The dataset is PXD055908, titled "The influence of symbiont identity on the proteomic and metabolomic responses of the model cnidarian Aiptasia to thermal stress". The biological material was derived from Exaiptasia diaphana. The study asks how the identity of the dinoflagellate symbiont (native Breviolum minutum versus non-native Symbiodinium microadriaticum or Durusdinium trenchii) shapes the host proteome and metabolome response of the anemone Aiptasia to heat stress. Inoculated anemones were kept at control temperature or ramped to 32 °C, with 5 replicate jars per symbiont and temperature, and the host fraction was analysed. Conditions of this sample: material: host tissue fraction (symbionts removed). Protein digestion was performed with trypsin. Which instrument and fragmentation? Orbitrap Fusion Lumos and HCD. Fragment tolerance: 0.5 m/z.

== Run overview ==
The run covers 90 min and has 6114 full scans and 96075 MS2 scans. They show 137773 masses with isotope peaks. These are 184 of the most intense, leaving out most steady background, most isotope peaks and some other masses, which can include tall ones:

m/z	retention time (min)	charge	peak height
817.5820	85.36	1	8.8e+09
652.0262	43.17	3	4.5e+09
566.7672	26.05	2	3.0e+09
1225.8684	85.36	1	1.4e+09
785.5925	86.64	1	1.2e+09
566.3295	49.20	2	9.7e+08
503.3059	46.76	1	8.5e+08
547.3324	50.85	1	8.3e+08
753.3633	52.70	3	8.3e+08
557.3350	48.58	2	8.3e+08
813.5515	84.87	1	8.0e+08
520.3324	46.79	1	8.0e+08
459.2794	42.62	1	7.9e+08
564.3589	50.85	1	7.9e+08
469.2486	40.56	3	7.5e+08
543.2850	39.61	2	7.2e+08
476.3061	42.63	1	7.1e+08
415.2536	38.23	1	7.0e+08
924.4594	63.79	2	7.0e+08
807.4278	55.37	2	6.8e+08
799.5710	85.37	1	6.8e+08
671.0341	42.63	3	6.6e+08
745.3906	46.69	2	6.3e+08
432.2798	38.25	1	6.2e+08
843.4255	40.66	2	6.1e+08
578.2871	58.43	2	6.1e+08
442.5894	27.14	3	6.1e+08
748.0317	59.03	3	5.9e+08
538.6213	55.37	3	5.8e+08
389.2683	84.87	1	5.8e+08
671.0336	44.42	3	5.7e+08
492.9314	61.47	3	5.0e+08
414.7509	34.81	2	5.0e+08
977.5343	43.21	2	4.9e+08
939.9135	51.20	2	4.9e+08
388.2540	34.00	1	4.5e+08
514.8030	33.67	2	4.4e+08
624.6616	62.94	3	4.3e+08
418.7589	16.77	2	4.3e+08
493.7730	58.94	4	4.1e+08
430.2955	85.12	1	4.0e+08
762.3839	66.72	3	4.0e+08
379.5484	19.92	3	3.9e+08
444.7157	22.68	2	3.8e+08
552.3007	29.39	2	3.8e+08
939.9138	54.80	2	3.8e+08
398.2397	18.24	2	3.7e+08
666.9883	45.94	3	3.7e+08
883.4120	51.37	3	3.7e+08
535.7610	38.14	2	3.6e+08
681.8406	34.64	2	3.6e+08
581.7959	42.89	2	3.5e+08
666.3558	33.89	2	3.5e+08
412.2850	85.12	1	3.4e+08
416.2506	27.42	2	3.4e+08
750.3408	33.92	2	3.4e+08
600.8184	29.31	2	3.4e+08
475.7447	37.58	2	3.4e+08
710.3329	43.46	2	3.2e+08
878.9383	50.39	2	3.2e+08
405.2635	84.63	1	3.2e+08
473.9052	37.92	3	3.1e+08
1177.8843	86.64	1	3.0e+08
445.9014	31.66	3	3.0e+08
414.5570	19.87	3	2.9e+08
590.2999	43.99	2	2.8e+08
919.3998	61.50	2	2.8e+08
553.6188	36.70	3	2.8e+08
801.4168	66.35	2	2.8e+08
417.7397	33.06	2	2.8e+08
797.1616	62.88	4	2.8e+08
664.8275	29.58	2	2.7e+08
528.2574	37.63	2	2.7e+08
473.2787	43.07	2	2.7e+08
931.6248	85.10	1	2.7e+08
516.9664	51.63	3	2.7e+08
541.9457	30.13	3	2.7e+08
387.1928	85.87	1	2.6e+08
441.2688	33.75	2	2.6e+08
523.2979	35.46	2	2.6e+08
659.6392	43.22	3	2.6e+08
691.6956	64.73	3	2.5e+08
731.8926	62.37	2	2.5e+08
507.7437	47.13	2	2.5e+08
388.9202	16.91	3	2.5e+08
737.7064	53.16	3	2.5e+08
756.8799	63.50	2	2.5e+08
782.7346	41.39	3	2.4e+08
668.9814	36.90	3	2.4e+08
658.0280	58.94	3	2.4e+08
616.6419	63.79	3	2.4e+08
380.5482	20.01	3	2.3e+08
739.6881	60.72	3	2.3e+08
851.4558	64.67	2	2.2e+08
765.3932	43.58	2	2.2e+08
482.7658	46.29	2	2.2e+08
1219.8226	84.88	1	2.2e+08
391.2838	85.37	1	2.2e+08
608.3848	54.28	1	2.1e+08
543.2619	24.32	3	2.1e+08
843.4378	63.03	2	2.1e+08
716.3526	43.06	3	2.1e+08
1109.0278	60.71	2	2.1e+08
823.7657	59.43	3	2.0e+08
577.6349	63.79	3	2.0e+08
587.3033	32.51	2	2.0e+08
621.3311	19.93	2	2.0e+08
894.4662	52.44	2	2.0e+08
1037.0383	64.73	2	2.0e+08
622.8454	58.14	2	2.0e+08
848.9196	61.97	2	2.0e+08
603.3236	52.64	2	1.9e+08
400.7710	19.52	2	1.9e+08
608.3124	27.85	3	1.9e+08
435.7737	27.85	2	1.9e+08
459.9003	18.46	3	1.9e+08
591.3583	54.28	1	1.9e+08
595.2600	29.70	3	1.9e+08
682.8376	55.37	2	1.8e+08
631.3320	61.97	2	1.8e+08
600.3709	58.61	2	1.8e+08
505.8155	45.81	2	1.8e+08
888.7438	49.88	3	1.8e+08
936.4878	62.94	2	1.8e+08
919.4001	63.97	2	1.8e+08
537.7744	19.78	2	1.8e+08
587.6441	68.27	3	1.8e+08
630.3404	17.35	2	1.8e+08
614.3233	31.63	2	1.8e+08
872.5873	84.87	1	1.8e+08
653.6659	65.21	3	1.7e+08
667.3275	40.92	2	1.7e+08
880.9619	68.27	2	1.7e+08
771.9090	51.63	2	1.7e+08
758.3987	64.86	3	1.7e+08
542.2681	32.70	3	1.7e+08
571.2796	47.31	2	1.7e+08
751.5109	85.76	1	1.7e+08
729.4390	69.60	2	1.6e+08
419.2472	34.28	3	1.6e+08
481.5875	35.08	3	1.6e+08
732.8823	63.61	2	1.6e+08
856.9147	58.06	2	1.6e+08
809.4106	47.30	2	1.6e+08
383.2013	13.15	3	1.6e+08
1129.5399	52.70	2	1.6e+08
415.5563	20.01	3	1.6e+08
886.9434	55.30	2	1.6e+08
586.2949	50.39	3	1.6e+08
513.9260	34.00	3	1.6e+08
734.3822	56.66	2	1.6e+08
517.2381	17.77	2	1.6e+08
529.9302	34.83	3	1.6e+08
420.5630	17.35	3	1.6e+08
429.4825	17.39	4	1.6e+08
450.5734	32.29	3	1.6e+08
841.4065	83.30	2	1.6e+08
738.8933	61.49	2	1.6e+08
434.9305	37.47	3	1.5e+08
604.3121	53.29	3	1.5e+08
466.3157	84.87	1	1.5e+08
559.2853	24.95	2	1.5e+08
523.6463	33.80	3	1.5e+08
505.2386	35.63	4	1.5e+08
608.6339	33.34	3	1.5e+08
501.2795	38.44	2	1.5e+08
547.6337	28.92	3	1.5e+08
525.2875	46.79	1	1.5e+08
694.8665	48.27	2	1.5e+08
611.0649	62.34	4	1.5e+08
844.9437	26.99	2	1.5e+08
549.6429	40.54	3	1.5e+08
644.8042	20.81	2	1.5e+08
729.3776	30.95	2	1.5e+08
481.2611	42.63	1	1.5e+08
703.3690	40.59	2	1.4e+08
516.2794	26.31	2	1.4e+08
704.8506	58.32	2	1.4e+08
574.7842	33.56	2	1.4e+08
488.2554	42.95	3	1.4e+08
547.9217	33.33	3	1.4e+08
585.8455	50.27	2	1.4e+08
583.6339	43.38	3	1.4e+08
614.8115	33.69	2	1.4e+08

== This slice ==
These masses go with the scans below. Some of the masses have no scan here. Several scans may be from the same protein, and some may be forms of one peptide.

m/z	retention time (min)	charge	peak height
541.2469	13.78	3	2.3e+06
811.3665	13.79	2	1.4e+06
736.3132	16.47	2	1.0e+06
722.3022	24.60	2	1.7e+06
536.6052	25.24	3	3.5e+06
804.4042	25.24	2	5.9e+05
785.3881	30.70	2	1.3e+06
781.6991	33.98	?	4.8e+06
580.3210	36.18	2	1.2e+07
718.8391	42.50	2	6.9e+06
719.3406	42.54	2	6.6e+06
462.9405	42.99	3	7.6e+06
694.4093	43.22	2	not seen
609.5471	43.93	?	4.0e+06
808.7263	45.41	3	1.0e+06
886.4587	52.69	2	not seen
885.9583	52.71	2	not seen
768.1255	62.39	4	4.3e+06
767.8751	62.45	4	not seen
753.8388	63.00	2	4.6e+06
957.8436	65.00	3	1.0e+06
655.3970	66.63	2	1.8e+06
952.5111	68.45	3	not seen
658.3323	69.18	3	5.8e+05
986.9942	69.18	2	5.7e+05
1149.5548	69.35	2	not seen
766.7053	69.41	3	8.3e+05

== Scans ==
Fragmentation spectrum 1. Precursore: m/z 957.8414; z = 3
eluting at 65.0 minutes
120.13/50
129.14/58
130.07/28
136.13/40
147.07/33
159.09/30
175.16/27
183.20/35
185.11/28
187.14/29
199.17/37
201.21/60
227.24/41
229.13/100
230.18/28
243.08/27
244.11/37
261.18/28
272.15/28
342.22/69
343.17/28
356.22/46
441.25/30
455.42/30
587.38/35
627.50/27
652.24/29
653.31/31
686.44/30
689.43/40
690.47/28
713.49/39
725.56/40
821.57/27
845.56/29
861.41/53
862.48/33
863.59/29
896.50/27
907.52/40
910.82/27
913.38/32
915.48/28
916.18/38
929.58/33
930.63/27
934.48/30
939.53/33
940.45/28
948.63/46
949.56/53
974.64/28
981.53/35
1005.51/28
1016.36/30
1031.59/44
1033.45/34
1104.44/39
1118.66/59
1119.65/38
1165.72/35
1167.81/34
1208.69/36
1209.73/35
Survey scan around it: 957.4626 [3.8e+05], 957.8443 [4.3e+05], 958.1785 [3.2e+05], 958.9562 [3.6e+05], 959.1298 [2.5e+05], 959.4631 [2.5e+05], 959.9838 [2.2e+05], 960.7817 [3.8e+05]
Peak identities: 147.07 -> y_1+, 689.43 -> y_6+, 861.41 -> y_8+, 974.64 -> y_9+, 1031.59 -> y_10+, 1118.66 -> y_11+, 915.48 -> y_17++, 1016.36 -> y_19++, 1208.69 -> y_24++, 229.13 -> b_2+, 342.22 -> b_3+, 455.42 -> b_4+, 1005.51 -> b_20++, 129.14 -> y_1-H2O+, 201.21 -> a_2+, 862.48 -> y_8+ iso1, 1119.65 -> y_11+ iso1
Proposed peptide: EVILSGGAINSPQLLM[Oxidation]LSGIGDGDELKK selected as M+1 (confidence 0.75) / EVILSGGAIN[Deamidated]SPQLLM[Oxidation]LSGIGDGDELKK (confidence 0.10)
A deamidated peptide is hard to tell from a heavier isotope of the unmodified one.

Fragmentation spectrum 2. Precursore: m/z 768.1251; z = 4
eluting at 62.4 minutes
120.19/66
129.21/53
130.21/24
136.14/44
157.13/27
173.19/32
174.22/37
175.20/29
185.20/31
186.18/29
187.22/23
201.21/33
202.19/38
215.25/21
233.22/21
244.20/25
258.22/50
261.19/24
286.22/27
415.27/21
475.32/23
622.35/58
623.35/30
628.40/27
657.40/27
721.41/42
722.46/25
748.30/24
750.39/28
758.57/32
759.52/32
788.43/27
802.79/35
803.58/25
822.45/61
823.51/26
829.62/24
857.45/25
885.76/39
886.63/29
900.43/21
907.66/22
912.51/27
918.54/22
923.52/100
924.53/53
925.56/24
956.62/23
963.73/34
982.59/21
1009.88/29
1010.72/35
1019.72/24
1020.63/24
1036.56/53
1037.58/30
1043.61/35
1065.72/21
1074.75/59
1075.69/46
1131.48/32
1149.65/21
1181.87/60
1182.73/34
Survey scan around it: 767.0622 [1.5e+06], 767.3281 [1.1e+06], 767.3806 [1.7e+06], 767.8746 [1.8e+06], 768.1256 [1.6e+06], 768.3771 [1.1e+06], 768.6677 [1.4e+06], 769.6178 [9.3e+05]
Peak identities: 175.20 -> y_1+, 475.32 -> y_4+, 622.35 -> y_5+, 721.41 -> y_6+, 822.45 -> y_7+, 923.52 -> y_8+, 1036.56 -> y_9+, 1149.65 -> y_10+, 802.79 -> y_14++, 1009.88 -> y_19++, 1074.75 -> y_20++, 1131.48 -> y_21++, 1181.87 -> y_22++, 788.43 -> y_22+++, 918.54 -> y_26+++, 956.62 -> y_27+++, 202.19 -> b_2+, 157.13 -> y_1-H2O+, 215.25 -> y_2-NH3+, 1065.72 -> y_20-H2O++, 174.22 -> a_2+, 120.19 -> F immonium, 623.35 -> y_5+ iso1, 722.46 -> y_6+ iso1, 823.51 -> y_7+ iso1, 924.53 -> y_8+ iso1, 1037.58 -> y_9+ iso1
Proposed peptide: NSDGSFVTIEGGKGDPDKDLLTTVFENGR selected as M+1 (confidence 0.99)

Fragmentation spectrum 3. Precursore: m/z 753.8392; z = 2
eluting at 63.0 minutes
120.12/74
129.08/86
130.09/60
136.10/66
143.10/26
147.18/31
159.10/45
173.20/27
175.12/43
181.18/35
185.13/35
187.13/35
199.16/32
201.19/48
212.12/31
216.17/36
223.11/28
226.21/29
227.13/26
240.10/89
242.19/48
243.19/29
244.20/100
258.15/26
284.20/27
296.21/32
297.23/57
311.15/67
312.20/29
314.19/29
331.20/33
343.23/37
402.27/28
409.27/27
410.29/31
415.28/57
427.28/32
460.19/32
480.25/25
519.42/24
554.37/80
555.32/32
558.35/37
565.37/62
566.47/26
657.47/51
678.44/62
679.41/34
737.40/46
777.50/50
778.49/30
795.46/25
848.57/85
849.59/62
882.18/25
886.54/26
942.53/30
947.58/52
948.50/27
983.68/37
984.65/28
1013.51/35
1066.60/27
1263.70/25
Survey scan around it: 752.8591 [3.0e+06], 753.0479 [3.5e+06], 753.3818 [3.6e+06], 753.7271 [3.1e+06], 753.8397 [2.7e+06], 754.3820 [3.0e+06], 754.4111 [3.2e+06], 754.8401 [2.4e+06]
Peak identities: 147.18 -> y_1+, 554.37 -> y_4+, 942.53 -> y_7+, 1013.51 -> y_8+, 1263.70 -> y_10+, 244.20 -> b_2+, 331.20 -> b_3+, 565.37 -> b_5+, 129.08 -> y_1-H2O+, 226.21 -> b_2-H2O+, 314.19 -> b_3-NH3+, 216.17 -> a_2+, 120.12 -> F immonium, 136.10 -> Y immonium, 159.10 -> W immonium, 555.32 -> y_4+ iso1, 566.47 -> b_5+ iso1
Proposed peptide: GWSYADC[Carbamidomethyl]LPYFK (confidence 0.85)

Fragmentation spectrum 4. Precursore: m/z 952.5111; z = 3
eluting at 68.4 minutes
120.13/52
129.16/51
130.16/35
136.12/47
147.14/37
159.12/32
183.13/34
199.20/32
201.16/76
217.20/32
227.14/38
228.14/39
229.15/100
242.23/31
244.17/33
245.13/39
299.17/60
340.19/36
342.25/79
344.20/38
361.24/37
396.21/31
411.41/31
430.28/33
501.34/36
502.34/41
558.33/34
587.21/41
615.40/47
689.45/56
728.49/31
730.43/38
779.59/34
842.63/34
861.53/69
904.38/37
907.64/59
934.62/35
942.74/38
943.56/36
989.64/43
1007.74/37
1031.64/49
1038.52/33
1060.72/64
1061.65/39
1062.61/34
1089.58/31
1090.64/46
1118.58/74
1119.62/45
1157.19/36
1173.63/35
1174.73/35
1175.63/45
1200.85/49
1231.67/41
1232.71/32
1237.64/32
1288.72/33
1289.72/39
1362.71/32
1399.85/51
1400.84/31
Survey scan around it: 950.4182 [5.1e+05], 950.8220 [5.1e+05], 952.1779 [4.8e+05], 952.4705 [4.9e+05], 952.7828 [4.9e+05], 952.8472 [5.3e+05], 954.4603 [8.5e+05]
Peak identities: 147.14 -> y_1+, 689.45 -> y_6+, 861.53 -> y_8+, 1031.64 -> y_10+, 1118.58 -> y_11+, 1231.67 -> y_12+, 1362.71 -> y_13+, 907.64 -> y_17++, 1157.19 -> y_23++, 1200.85 -> y_24++, 229.15 -> b_2+, 342.25 -> b_3+, 129.16 -> y_1-H2O+, 201.16 -> a_2+, 1119.62 -> y_11+ iso1, 1232.71 -> y_12+ iso1
Proposed peptide: EVILSGGAINSPQLLMLSGIGDGDELKK selected as M+1 (confidence 0.90)

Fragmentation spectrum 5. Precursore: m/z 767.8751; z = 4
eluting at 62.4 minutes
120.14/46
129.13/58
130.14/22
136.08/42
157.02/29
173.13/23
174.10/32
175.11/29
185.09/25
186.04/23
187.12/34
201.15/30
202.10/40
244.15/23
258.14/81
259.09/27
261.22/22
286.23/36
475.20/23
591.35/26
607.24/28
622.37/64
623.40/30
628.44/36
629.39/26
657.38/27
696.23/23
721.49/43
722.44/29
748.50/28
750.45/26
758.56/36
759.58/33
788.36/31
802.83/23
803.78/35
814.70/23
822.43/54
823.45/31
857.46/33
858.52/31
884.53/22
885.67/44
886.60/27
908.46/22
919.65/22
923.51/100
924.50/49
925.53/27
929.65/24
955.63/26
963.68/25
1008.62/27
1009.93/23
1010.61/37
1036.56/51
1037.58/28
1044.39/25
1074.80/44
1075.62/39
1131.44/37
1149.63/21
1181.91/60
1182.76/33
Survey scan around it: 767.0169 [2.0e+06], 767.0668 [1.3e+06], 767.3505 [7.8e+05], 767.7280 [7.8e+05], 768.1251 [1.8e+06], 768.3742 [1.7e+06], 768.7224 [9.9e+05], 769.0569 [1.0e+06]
Peak identities: 175.11 -> y_1+, 475.20 -> y_4+, 622.37 -> y_5+, 721.49 -> y_6+, 822.43 -> y_7+, 923.51 -> y_8+, 1036.56 -> y_9+, 1149.63 -> y_10+, 802.83 -> y_14++, 1009.93 -> y_19++, 1074.80 -> y_20++, 1131.44 -> y_21++, 1181.91 -> y_22++, 788.36 -> y_22+++, 202.10 -> b_2+, 185.09 -> b_2-NH3+, 174.10 -> a_2+, 120.14 -> F immonium, 623.40 -> y_5+ iso1, 823.45 -> y_7+ iso1, 924.50 -> y_8+ iso1, 1037.58 -> y_9+ iso1
Proposed peptide: NSDGSFVTIEGGKGDPDKDLLTTVFENGR (confidence 0.99)

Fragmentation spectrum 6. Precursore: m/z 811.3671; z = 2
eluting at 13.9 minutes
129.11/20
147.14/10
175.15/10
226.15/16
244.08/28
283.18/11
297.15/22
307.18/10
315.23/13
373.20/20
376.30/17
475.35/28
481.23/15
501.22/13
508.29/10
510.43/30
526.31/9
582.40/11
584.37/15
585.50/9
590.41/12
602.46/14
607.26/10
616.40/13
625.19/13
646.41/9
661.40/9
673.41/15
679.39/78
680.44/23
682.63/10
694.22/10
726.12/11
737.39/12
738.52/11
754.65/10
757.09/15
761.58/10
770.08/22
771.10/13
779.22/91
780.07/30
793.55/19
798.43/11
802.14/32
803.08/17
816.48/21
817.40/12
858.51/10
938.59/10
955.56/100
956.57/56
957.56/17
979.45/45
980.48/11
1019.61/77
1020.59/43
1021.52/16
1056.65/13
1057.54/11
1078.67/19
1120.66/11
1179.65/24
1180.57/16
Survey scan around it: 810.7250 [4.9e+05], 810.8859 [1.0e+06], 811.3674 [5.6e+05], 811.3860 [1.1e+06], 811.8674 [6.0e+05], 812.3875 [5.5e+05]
Peak identities: 147.14 -> y_1+, 307.18 -> y_2+, 481.23 -> y_4+, 582.40 -> y_5+, 679.39 -> y_6+, 816.48 -> y_7+, 979.45 -> y_8+, 1078.67 -> y_9+, 1179.65 -> y_10+, 590.41 -> y_10++, 244.08 -> b_2+, 315.23 -> b_3+, 129.11 -> y_1-H2O+, 661.40 -> y_6-H2O+, 798.43 -> y_7-H2O+, 226.15 -> b_2-H2O+, 297.15 -> b_3-H2O+, 526.31 -> b_5-H2O+, 802.14 -> parent-H2O++, 680.44 -> y_6+ iso1, 817.40 -> y_7+ iso1, 980.48 -> y_8+ iso1, 1180.57 -> y_10+ iso1
Proposed peptide: ENAQTVYHPTSSC[Carbamidomethyl]K (confidence 0.99)

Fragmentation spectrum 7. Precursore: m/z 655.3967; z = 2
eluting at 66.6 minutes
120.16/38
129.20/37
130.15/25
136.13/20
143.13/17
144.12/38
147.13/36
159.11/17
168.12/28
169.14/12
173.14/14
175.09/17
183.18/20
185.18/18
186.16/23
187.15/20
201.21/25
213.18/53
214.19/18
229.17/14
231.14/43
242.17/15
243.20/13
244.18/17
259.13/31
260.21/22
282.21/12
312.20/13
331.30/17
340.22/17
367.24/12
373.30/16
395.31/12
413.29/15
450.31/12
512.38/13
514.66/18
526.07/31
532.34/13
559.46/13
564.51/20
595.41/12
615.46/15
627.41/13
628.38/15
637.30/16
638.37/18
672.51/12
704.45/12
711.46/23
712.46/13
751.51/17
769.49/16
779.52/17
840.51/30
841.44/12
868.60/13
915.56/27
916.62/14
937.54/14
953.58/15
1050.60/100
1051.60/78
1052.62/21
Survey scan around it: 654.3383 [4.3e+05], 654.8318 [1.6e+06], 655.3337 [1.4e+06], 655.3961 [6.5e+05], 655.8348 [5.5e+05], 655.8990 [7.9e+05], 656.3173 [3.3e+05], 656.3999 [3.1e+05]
Peak identities: 147.13 -> y_1+, 260.21 -> y_2+, 373.30 -> y_3+, 559.46 -> y_4+, 672.51 -> y_5+, 915.56 -> y_7+, 564.51 -> y_9++, 183.18 -> b_2+, 282.21 -> b_3+, 395.31 -> b_4+, 638.37 -> b_6+, 751.51 -> b_7+, 937.54 -> b_8+, 1050.60 -> b_9+, 526.07 -> b_9++, 129.20 -> y_1-H2O+, 242.17 -> y_2-H2O+, 367.24 -> a_4+, 159.11 -> W immonium, 916.62 -> y_7+ iso1, 1051.60 -> b_9+ iso1
Proposed peptide: [Gln->pyro-Glu]-QAVIDKLWLIK (confidence 0.99)

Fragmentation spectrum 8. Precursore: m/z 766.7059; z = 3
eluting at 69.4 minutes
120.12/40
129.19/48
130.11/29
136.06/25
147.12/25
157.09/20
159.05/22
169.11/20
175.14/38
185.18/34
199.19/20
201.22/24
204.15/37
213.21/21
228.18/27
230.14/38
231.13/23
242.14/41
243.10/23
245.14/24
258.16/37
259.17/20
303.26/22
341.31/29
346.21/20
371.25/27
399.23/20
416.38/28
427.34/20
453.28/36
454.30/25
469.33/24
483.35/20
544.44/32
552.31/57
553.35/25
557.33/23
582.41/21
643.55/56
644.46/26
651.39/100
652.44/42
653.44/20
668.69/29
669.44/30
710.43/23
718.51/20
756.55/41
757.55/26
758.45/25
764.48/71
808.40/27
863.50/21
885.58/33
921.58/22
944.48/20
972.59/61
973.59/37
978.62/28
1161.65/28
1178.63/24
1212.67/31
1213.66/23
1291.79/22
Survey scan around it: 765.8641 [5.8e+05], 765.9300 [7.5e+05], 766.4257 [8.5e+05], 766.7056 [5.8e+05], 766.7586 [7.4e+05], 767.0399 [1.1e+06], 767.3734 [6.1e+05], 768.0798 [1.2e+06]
Peak identities: 175.14 -> y_1+, 453.28 -> y_3+, 552.31 -> y_4+, 651.39 -> y_5+, 764.48 -> y_6+, 863.50 -> y_7+, 978.62 -> y_8+, 669.44 -> y_11++, 185.18 -> b_2+, 242.14 -> b_3+, 427.34 -> b_5+, 718.51 -> b_13++, 557.33 -> b_6-NH3+, 944.48 -> b_9-NH3+, 399.23 -> a_5+, 157.09 -> a_2+ or y_1-H2O+, 120.12 -> F immonium, 136.06 -> Y immonium, 159.05 -> W immonium, 553.35 -> y_4+ iso1, 652.44 -> y_5+ iso1
Proposed peptide: ALGNAFSNWETEDVIVVYDR (confidence 0.99)

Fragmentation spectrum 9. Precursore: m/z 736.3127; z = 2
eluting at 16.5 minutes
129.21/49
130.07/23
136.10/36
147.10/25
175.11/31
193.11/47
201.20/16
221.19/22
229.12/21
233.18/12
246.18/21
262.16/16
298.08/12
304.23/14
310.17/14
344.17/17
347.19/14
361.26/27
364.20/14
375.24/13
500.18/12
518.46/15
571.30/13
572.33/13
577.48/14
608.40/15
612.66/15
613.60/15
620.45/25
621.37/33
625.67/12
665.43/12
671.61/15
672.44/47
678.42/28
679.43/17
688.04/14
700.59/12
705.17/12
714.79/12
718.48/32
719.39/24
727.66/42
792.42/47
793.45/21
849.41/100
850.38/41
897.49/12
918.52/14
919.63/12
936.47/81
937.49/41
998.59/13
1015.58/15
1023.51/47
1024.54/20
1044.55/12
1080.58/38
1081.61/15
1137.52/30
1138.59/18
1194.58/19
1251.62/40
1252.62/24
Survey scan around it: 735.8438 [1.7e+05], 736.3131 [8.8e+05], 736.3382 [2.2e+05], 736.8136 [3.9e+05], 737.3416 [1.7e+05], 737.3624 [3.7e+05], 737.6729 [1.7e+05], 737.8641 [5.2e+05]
Peak identities: 175.11 -> y_1+, 304.23 -> y_2+, 361.26 -> y_3+, 621.37 -> y_5+, 678.42 -> y_6+, 792.42 -> y_8+, 849.41 -> y_9+, 936.47 -> y_10+, 1023.51 -> y_11+, 1080.58 -> y_12+, 1137.52 -> y_13+, 1194.58 -> y_14+, 1251.62 -> y_15+, 221.19 -> b_2+, 344.17 -> y_3-NH3+, 193.11 -> a_2+, 364.20 -> a_5+, 727.66 -> parent-H2O++, 136.10 -> Y immonium, 793.45 -> y_8+ iso1, 850.38 -> y_9+ iso1, 937.49 -> y_10+ iso1, 1024.54 -> y_11+ iso1, 1081.61 -> y_12+ iso1, 1138.59 -> y_13+ iso1, 1252.62 -> y_15+ iso1
Proposed peptide: GYGGGGSSGGGGPYGER (confidence 0.99)

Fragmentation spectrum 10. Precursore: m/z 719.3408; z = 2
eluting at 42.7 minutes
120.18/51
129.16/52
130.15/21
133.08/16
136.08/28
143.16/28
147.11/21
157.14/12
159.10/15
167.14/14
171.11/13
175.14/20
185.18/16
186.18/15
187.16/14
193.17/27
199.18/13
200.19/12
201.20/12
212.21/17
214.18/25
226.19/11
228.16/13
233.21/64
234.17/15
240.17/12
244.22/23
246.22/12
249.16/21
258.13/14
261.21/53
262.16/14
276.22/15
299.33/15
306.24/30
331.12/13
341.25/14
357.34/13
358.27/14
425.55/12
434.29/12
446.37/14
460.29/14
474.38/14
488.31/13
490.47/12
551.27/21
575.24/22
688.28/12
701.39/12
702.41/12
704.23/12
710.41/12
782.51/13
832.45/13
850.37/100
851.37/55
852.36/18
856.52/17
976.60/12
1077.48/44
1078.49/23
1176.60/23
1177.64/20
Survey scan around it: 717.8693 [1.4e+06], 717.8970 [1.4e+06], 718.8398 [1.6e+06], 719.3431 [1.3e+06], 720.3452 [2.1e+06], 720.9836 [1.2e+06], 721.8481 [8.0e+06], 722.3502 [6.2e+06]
Peak identities: 147.11 -> y_1+, 276.22 -> y_2+, 551.27 -> y_4+, 850.37 -> y_7+, 1077.48 -> y_10+, 1176.60 -> y_11+, 261.21 -> b_2+, 474.38 -> b_5+, 129.16 -> y_1-H2O+, 233.21 -> a_2+, 446.37 -> a_5+, 120.18 -> F immonium, 851.37 -> y_7+ iso1, 1078.49 -> y_10+ iso1, 1177.64 -> y_11+ iso1
Proposed peptide: LFVGGLPSDC[Carbamidomethyl]DEK selected as M+1 (confidence 0.99)

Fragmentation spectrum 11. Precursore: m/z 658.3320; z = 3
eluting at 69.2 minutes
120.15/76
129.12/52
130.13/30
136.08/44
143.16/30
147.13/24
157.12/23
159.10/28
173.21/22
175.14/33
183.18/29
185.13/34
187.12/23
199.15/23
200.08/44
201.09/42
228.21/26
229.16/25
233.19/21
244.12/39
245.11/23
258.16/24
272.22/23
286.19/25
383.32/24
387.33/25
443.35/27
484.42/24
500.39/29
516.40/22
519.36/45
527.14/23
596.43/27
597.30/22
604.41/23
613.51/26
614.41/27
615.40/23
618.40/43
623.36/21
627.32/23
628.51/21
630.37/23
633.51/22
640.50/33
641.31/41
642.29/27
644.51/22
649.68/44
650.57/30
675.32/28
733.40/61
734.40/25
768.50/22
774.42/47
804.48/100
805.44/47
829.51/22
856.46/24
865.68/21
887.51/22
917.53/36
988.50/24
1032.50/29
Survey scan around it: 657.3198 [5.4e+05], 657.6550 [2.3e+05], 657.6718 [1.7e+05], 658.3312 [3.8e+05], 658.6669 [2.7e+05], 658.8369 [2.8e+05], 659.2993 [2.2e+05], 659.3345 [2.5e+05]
Peak identities: 175.14 -> y_1+, 519.36 -> y_4+, 618.40 -> y_5+, 733.40 -> y_6+, 804.48 -> y_7+, 917.53 -> y_8+, 988.50 -> y_9+, 228.21 -> b_2+, 614.41 -> b_6+, 856.46 -> b_8+, 286.19 -> y_2-H2O+, 596.43 -> b_6-H2O+, 484.42 -> b_9-H2O++, 200.08 -> a_2+, 734.40 -> y_6+ iso1, 805.44 -> y_7+ iso1
Proposed peptide: NLTGLDLEEAIADVQSER (confidence 0.99)

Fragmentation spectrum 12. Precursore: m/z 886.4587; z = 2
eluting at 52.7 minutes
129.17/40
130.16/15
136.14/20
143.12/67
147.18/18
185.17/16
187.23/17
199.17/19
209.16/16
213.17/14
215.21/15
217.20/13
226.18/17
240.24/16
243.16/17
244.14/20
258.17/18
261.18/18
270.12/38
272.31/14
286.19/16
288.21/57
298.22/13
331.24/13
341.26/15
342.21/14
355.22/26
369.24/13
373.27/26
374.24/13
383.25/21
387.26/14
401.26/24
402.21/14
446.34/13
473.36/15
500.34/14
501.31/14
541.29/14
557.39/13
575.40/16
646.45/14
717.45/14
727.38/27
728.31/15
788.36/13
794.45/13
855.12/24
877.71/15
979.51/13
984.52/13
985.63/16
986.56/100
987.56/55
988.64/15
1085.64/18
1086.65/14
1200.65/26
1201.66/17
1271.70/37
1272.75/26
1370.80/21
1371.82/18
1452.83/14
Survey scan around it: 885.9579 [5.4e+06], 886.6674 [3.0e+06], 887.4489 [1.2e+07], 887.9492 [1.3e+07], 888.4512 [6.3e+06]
Peak identities: 147.18 -> y_1+, 446.34 -> y_4+, 575.40 -> y_5+, 646.45 -> y_6+, 717.45 -> y_7+, 788.36 -> y_8+, 986.56 -> y_10+, 1085.64 -> y_11+, 1200.65 -> y_12+, 1271.70 -> y_13+, 1370.80 -> y_14+, 217.20 -> b_2+, 288.21 -> b_3+, 401.26 -> b_4+, 500.34 -> b_5+, 129.17 -> y_1-H2O+, 199.17 -> b_2-H2O+, 270.12 -> b_3-H2O+, 383.25 -> b_4-H2O+, 373.27 -> a_4+, 987.56 -> y_10+ iso1, 1086.65 -> y_11+ iso1, 1201.66 -> y_12+ iso1, 1272.75 -> y_13+ iso1, 1371.82 -> y_14+ iso1
Proposed peptide: ESAIVADVPTAAAEADLK selected as M+1 (confidence 0.98)

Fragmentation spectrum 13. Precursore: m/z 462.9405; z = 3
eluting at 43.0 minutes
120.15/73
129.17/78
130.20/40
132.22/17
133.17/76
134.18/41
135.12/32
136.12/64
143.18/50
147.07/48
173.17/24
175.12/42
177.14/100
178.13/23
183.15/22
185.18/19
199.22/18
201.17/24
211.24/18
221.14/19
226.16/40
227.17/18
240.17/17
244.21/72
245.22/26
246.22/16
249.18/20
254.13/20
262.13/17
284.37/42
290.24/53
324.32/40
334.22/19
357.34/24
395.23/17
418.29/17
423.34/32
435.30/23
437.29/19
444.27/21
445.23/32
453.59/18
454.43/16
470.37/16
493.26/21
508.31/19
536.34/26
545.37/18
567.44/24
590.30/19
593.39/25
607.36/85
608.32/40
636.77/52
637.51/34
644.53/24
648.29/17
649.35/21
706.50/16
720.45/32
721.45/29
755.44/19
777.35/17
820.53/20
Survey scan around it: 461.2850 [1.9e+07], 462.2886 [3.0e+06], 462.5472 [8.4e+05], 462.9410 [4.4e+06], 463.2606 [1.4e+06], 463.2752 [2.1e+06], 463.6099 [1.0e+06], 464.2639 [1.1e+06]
Peak identities: 147.07 -> y_1+, 244.21 -> y_2+, 357.34 -> y_3+, 470.37 -> y_4+, 567.44 -> y_5+, 284.37 -> y_5++, 644.53 -> y_12++, 423.34 -> b_4+, 536.34 -> b_5+, 649.35 -> b_6+, 706.50 -> b_7+, 820.53 -> b_8+, 129.17 -> y_1-H2O+, 226.16 -> y_2-H2O+, 143.18 -> a_2+
Proposed peptide: VADHILGNPLLPK (confidence 0.99)

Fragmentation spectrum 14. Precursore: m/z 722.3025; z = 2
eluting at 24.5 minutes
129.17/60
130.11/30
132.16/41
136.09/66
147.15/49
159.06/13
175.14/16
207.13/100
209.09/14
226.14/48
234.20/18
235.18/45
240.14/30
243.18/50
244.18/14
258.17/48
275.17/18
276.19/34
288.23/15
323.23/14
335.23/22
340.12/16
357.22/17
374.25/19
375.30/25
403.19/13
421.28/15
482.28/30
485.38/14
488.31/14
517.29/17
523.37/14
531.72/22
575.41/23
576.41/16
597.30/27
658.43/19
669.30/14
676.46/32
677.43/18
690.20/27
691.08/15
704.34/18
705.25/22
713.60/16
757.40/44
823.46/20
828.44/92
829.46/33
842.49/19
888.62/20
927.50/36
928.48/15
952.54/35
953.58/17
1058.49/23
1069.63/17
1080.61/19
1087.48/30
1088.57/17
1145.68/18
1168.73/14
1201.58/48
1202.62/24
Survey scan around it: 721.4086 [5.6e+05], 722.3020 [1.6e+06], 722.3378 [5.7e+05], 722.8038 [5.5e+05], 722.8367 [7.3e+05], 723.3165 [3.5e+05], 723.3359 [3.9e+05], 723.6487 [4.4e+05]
Peak identities: 147.15 -> y_1+, 234.20 -> y_2+, 335.23 -> y_3+, 482.28 -> y_4+, 597.30 -> y_5+, 757.40 -> y_6+, 828.44 -> y_7+, 927.50 -> y_8+, 1087.48 -> y_9+, 1201.58 -> y_10+, 243.18 -> b_2+, 357.22 -> b_3+, 517.29 -> b_4+, 129.17 -> y_1-H2O+, 226.14 -> b_2-NH3+, 340.12 -> b_3-NH3+, 669.30 -> b_6-H2O+, 713.60 -> parent-H2O++, 829.46 -> y_7+ iso1, 928.48 -> y_8+ iso1, 1088.57 -> y_9+ iso1, 1202.62 -> y_10+ iso1
Proposed peptide: NQNC[Carbamidomethyl]VAC[Carbamidomethyl]DFTSK (confidence 0.99)

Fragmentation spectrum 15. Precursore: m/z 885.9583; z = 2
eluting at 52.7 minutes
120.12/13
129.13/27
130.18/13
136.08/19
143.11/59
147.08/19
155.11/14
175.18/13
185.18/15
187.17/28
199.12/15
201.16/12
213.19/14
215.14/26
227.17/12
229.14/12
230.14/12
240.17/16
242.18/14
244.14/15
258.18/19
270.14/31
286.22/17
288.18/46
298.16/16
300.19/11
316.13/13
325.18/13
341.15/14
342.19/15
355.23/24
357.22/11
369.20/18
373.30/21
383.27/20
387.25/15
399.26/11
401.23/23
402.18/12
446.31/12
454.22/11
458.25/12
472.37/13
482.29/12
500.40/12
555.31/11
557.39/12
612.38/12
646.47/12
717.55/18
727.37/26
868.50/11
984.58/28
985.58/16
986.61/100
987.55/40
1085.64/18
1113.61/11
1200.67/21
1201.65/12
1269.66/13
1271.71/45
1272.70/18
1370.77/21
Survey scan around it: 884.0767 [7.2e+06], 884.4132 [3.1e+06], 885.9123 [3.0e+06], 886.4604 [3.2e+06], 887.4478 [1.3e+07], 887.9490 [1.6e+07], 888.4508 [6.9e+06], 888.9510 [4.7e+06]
Peak identities: 147.08 -> y_1+, 446.31 -> y_4+, 646.47 -> y_6+, 717.55 -> y_7+, 986.61 -> y_10+, 1085.64 -> y_11+, 1200.67 -> y_12+, 1271.71 -> y_13+, 1370.77 -> y_14+, 288.18 -> b_3+, 401.23 -> b_4+, 500.40 -> b_5+, 129.13 -> y_1-H2O+, 357.22 -> y_3-H2O+, 557.39 -> y_5-H2O+, 199.12 -> b_2-H2O+, 270.14 -> b_3-H2O+, 383.27 -> b_4-H2O+, 482.29 -> b_5-H2O+, 373.30 -> a_4+, 472.37 -> a_5+, 987.55 -> y_10+ iso1, 1201.65 -> y_12+ iso1, 1272.70 -> y_13+ iso1
Proposed peptide: ESAIVADVPTAAAEADLK (confidence 0.99)

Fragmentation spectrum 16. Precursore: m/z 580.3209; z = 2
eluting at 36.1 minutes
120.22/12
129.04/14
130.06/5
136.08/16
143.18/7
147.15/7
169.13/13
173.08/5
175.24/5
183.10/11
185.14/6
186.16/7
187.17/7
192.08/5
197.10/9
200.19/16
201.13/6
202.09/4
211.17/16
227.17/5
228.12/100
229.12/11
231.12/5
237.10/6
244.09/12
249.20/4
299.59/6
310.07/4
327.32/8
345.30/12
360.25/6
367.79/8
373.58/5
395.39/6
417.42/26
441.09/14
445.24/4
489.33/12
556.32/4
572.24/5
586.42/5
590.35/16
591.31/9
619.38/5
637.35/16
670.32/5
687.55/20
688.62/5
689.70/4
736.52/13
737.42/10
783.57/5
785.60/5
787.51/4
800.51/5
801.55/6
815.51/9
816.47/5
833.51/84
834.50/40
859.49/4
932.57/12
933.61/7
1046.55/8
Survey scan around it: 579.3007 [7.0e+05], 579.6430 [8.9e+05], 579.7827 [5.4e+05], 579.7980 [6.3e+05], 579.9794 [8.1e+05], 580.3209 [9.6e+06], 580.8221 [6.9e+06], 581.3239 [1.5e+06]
Peak identities: 147.15 -> y_1+, 244.09 -> y_2+, 345.30 -> y_3+, 637.35 -> y_5+, 736.52 -> y_6+, 833.51 -> y_7+, 417.42 -> y_7++, 932.57 -> y_8+, 1046.55 -> y_9+, 228.12 -> b_2+, 327.32 -> b_3+, 815.51 -> b_7+, 227.17 -> y_2-NH3+, 619.38 -> y_5-H2O+, 211.17 -> b_2-NH3+, 200.19 -> a_2+, 787.51 -> a_7+, 136.08 -> Y immonium, 834.50 -> y_7+ iso1, 933.61 -> y_8+ iso1
Proposed peptide: LNVPVYETPK (confidence 0.99)

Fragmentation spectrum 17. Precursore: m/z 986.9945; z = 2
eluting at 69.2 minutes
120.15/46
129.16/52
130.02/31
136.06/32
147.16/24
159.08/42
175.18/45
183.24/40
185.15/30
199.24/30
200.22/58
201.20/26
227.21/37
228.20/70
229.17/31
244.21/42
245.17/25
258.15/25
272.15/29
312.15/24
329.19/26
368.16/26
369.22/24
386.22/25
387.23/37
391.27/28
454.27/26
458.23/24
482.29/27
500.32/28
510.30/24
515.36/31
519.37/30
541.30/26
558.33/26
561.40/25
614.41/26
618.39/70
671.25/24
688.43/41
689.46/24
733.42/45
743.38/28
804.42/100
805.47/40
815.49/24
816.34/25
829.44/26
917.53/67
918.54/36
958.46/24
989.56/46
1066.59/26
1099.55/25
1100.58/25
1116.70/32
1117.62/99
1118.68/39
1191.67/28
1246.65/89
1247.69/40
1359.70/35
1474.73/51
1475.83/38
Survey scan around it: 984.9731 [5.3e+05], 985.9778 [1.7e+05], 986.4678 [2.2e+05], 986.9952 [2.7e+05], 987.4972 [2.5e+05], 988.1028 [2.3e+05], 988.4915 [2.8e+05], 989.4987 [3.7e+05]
Same neutral mass as scan 11, at another charge and at about the same time. The peaks in common include scan 11's b_2+, b_6+, y_1+, y_4+, y_5+, y_6+, y_7+ and y_8+.
Peak identities: 175.18 -> y_1+, 391.27 -> y_3+, 519.37 -> y_4+, 618.39 -> y_5+, 733.42 -> y_6+, 804.42 -> y_7+, 917.53 -> y_8+, 1117.62 -> y_10+, 1246.65 -> y_11+, 1359.70 -> y_12+, 1474.73 -> y_13+, 228.20 -> b_2+, 329.19 -> b_3+, 386.22 -> b_4+, 614.41 -> b_6+, 1099.55 -> y_10-H2O+, 1100.58 -> y_10-NH3+, 312.15 -> b_3-NH3+, 368.16 -> b_4-H2O+, 482.29 -> b_5-NH3+, 200.22 -> a_2+, 805.47 -> y_7+ iso1, 918.54 -> y_8+ iso1, 1118.68 -> y_10+ iso1, 1247.69 -> y_11+ iso1, 1475.83 -> y_13+ iso1
Proposed peptide: NLTGLDLEEAIADVQSER (confidence 0.99)

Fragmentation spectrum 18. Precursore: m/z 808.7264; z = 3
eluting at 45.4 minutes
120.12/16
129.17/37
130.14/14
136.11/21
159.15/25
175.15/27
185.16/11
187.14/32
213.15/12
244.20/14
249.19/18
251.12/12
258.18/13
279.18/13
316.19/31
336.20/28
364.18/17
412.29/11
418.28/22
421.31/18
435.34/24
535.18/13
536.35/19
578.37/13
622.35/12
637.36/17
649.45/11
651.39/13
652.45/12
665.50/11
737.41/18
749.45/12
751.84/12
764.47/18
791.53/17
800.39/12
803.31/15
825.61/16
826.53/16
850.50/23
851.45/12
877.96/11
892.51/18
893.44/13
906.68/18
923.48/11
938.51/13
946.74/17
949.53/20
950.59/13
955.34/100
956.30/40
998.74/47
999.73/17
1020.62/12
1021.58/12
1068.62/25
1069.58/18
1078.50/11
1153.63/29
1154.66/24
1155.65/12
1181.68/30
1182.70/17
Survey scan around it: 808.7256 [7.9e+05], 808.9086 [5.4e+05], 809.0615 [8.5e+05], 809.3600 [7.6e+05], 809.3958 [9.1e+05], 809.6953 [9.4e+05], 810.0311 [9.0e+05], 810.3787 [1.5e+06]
Peak identities: 175.15 -> y_1+, 421.31 -> y_3+, 536.35 -> y_4+, 651.39 -> y_5+, 764.47 -> y_6+, 892.51 -> y_7+, 1020.62 -> y_8+, 749.45 -> y_12++, 877.96 -> y_14++, 906.68 -> y_15++, 955.34 -> y_16++, 998.74 -> y_17++, 187.14 -> b_2+, 316.19 -> b_3+, 159.15 -> a_2+, 120.12 -> F immonium, 893.44 -> y_7+ iso1
Proposed peptide: GEELSPGKEFQSDKQIDDFVR (confidence 0.99)

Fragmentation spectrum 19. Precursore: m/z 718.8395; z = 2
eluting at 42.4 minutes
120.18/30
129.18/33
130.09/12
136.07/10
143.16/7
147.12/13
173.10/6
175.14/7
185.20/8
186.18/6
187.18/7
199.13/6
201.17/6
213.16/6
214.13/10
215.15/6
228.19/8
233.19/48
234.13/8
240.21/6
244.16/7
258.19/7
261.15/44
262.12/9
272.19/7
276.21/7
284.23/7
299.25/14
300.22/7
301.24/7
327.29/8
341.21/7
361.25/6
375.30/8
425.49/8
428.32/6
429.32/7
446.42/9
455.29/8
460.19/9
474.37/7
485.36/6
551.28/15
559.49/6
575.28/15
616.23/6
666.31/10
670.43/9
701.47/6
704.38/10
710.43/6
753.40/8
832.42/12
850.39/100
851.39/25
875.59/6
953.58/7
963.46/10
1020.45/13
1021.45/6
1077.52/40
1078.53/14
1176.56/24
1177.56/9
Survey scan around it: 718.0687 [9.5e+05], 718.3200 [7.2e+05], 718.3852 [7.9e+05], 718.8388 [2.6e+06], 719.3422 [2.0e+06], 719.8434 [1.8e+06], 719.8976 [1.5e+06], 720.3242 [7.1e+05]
Peak identities: 147.12 -> y_1+, 276.21 -> y_2+, 551.28 -> y_4+, 666.31 -> y_5+, 850.39 -> y_7+, 963.46 -> y_8+, 1020.45 -> y_9+, 1077.52 -> y_10+, 1176.56 -> y_11+, 261.15 -> b_2+, 474.37 -> b_5+, 129.18 -> y_1-H2O+, 258.19 -> y_2-H2O+, 832.42 -> y_7-H2O+, 244.16 -> b_2-NH3+, 233.19 -> a_2+, 446.42 -> a_5+, 559.49 -> a_6+, 120.18 -> F immonium, 851.39 -> y_7+ iso1, 1021.45 -> y_9+ iso1, 1078.53 -> y_10+ iso1, 1177.56 -> y_11+ iso1
Proposed peptide: LFVGGLPSDC[Carbamidomethyl]DEK (confidence 0.99)

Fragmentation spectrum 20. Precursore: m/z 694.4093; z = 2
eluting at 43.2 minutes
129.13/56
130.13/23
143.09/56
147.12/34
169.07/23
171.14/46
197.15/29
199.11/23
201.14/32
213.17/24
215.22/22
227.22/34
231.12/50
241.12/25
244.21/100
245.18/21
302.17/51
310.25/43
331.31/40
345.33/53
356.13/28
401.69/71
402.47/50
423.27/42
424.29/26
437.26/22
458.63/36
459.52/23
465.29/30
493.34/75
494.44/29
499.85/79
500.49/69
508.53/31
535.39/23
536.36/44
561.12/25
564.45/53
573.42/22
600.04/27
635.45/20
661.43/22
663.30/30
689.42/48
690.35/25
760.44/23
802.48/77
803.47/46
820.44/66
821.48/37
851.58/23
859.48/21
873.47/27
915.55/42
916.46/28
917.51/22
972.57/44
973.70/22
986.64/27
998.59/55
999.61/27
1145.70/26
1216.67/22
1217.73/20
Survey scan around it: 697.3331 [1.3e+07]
Peak identities: 147.12 -> y_1+, 244.21 -> y_2+, 851.58 -> y_8+, 1216.67 -> y_11+, 171.14 -> b_2+, 423.27 -> b_4+, 536.36 -> b_5+, 820.44 -> b_8+, 129.13 -> y_1-H2O+, 600.04 -> y_11-H2O++, 635.45 -> y_12-H2O++, 802.48 -> b_8-H2O+, 143.09 -> a_2+, 803.47 -> b_8-H2O+ iso1, 821.48 -> b_8+ iso1, 1217.73 -> y_11+ iso1
Proposed peptide: VADHILGNPLLPK selected as M+1 (confidence 0.99)

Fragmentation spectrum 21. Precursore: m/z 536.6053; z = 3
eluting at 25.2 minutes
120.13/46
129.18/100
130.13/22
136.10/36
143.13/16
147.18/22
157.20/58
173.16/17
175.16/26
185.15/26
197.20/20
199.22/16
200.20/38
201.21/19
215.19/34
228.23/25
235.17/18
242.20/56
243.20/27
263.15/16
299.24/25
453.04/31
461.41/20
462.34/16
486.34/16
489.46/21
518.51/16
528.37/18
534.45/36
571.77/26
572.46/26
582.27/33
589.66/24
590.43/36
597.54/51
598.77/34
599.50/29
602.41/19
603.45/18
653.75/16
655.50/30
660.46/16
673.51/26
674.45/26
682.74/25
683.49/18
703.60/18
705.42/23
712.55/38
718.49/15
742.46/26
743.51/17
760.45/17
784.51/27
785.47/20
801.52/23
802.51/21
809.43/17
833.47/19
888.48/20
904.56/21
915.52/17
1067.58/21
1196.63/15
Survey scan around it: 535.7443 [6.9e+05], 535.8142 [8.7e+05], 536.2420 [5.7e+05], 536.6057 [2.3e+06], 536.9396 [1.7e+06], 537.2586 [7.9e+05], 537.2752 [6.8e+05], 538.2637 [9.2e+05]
Peak identities: 175.16 -> y_1+, 590.43 -> y_5+, 705.42 -> y_6+, 833.47 -> y_7+, 904.56 -> y_8+, 453.04 -> y_8++, 1067.58 -> y_9+, 534.45 -> y_9++, 1196.63 -> y_10+, 655.50 -> y_11++, 712.55 -> y_12++, 185.15 -> b_2+, 299.24 -> b_3+, 228.23 -> y_2-H2O+, 157.20 -> a_2+, 136.10 -> Y immonium
Proposed peptide: ALNIEYAQDKESAR (confidence 0.99)

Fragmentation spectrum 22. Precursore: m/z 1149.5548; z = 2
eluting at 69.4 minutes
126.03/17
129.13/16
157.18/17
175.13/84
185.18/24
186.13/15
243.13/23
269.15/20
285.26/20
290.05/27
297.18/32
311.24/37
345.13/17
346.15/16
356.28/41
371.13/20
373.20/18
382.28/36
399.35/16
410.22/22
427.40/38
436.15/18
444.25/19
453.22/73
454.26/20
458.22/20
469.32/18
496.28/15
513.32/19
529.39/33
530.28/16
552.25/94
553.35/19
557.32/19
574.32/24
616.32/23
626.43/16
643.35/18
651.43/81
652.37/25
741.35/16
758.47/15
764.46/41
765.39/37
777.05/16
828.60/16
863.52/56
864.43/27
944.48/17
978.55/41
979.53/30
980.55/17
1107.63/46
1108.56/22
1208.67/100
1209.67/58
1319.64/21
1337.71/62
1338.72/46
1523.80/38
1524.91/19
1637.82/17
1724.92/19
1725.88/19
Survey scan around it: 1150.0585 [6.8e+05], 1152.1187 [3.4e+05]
Same neutral mass as scan 8, at another charge and at about the same time. The peaks in common include that scan's b_5+, y_1+, y_3+, y_4+, y_5+, y_6+, y_7+ and y_8+.
Peak identities: 175.13 -> y_1+, 290.05 -> y_2+, 453.22 -> y_3+, 552.25 -> y_4+, 651.43 -> y_5+, 764.46 -> y_6+, 863.52 -> y_7+, 978.55 -> y_8+, 1107.63 -> y_9+, 1208.67 -> y_10+, 1337.71 -> y_11+, 1523.80 -> y_12+, 1637.82 -> y_13+, 1724.92 -> y_14+, 185.18 -> b_2+, 356.28 -> b_4+, 427.40 -> b_5+, 574.32 -> b_6+, 436.15 -> y_3-NH3+, 1319.64 -> y_11-H2O+, 410.22 -> b_5-NH3+, 557.32 -> b_6-NH3+, 643.35 -> b_7-H2O+, 758.47 -> b_8-NH3+, 944.48 -> b_9-NH3+, 399.35 -> a_5+, 157.18 -> a_2+ or y_1-H2O+, 454.26 -> y_3+ iso1, 553.35 -> y_4+ iso1, 652.37 -> y_5+ iso1, 864.43 -> y_7+ iso1, 979.53 -> y_8+ iso1, 1108.56 -> y_9+ iso1, 1209.67 -> y_10+ iso1, 1338.72 -> y_11+ iso1, 1524.91 -> y_12+ iso1, 1725.88 -> y_14+ iso1
Proposed peptide: ALGNAFSNWETEDVIVVYDR (confidence 0.99)

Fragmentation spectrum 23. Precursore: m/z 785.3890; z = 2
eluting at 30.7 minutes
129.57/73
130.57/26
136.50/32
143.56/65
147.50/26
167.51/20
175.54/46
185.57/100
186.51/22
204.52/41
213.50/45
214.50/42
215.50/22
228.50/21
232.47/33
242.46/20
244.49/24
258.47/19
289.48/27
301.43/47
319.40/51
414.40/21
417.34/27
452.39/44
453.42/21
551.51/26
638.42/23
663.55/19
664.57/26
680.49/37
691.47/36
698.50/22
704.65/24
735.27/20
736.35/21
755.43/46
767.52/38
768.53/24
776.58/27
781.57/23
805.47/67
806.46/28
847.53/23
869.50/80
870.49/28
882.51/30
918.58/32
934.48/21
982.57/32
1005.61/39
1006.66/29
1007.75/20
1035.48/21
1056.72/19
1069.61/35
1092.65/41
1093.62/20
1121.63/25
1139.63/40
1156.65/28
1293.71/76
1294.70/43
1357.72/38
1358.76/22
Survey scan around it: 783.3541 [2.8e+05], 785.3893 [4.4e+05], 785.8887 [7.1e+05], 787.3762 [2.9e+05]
Peak identities: 452.39 -> y_3+, 551.51 -> y_4+, 698.50 -> y_5+, 755.43 -> y_6+, 869.50 -> y_7+, 982.57 -> y_8+, 1069.61 -> y_9+, 1156.65 -> y_10+, 1357.72 -> y_13+, 414.40 -> b_5+, 680.49 -> y_5-H2O+, 776.58 -> parent-H2O++, 870.49 -> y_7+ iso1, 1358.76 -> y_13+ iso1
Proposed peptide: VLGGSSSINGM[Oxidation]VYNR (confidence 0.99)

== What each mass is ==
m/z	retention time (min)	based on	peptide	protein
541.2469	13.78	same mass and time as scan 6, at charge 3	ENAQTVYHPTSSC[Carbamidomethyl]K	Glucose-methanol-choline oxidoreductase N-terminal domain-containing protein (A0A913X959)
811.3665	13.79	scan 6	ENAQTVYHPTSSC[Carbamidomethyl]K	Glucose-methanol-choline oxidoreductase N-terminal domain-containing protein (A0A913X959)
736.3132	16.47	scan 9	GYGGGGSSGGGGPYGER	RRM domain-containing protein (A0A913XN97)
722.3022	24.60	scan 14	NQNC[Carbamidomethyl]VAC[Carbamidomethyl]DFTSK	C-type lectin domain-containing protein (A0A913YMT7)
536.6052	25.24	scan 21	ALNIEYAQDKESAR	RRM domain-containing protein (A0A913XN97)
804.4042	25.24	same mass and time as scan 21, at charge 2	ALNIEYAQDKESAR	RRM domain-containing protein (A0A913XN97)
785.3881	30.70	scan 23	VLGGSSSINGM[Oxidation]VYNR	Glucose-methanol-choline oxidoreductase N-terminal domain-containing protein (A0A913X959)
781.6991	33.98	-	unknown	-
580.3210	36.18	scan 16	LNVPVYETPK	Glucose-methanol-choline oxidoreductase N-terminal domain-containing protein (A0A913X959)
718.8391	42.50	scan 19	LFVGGLPSDC[Carbamidomethyl]DEK	RRM domain-containing protein (A0A913XN97)
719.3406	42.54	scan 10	LFVGGLPSDC[Carbamidomethyl]DEK selected as M+1	RRM domain-containing protein (A0A913XN97)
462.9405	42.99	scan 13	VADHILGNPLLPK	Glucose-methanol-choline oxidoreductase N-terminal domain-containing protein (A0A913X959)
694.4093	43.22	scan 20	VADHILGNPLLPK selected as M+1	Glucose-methanol-choline oxidoreductase N-terminal domain-containing protein (A0A913X959)
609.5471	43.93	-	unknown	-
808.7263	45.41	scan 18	GEELSPGKEFQSDKQIDDFVR	Glucose-methanol-choline oxidoreductase N-terminal domain-containing protein (A0A913X959)
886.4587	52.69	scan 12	ESAIVADVPTAAAEADLK selected as M+1	C-type lectin domain-containing protein (A0A913YMT7)
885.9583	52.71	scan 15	ESAIVADVPTAAAEADLK	C-type lectin domain-containing protein (A0A913YMT7)
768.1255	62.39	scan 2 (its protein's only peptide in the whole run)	NSDGSFVTIEGGKGDPDKDLLTTVFENGR selected as M+1	Nicotinamide phosphoribosyltransferase (A0A913Y1Q7) (rests on one peptide)
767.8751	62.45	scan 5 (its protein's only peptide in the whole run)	NSDGSFVTIEGGKGDPDKDLLTTVFENGR	Nicotinamide phosphoribosyltransferase (A0A913Y1Q7) (rests on one peptide)
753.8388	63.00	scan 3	GWSYADC[Carbamidomethyl]LPYFK	a variant or close relative of Glucose-methanol-choline oxidoreductase N-terminal domain-containing protein (A0A913X959)
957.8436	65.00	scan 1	EVILSGGAINSPQLLM[Oxidation]LSGIGDGDELKK selected as M+1 (uncertain)	Glucose-methanol-choline oxidoreductase N-terminal domain-containing protein (A0A913X959)
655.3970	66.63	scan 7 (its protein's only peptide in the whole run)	[Gln->pyro-Glu]-QAVIDKLWLIK	Purple acid phosphatase (A0A913XZA2) (rests on one peptide)
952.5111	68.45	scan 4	EVILSGGAINSPQLLMLSGIGDGDELKK selected as M+1	Glucose-methanol-choline oxidoreductase N-terminal domain-containing protein (A0A913X959)
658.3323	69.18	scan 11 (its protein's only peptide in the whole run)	NLTGLDLEEAIADVQSER	N-terminal amino-acid N(alpha)-acetyltransferase NatA (A0A913XF10) (rests on one peptide)
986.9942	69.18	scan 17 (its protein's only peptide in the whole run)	NLTGLDLEEAIADVQSER	N-terminal amino-acid N(alpha)-acetyltransferase NatA (A0A913XF10) (rests on one peptide)
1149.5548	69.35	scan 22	ALGNAFSNWETEDVIVVYDR	RRM domain-containing protein (A0A913XN97)
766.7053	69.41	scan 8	ALGNAFSNWETEDVIVVYDR	RRM domain-containing protein (A0A913XN97)

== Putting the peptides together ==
- Scans 1, 3, 4, 6, 13, 16, 18, 20 and 23: 7 peptides of Glucose-methanol-choline oxidoreductase N-terminal domain-containing protein (A0A913X959) or of its close relatives.
- Scans 8, 9, 10, 19, 21 and 22: 4 peptides of RRM domain-containing protein (A0A913XN97). These scans cover residues 9-41, 81-94 and 290-306 of its 339 residues.
- Scans 12, 14 and 15: 2 peptides of C-type lectin domain-containing protein (A0A913YMT7). These scans cover residues 288-305 and 348-359 of its 1146 residues.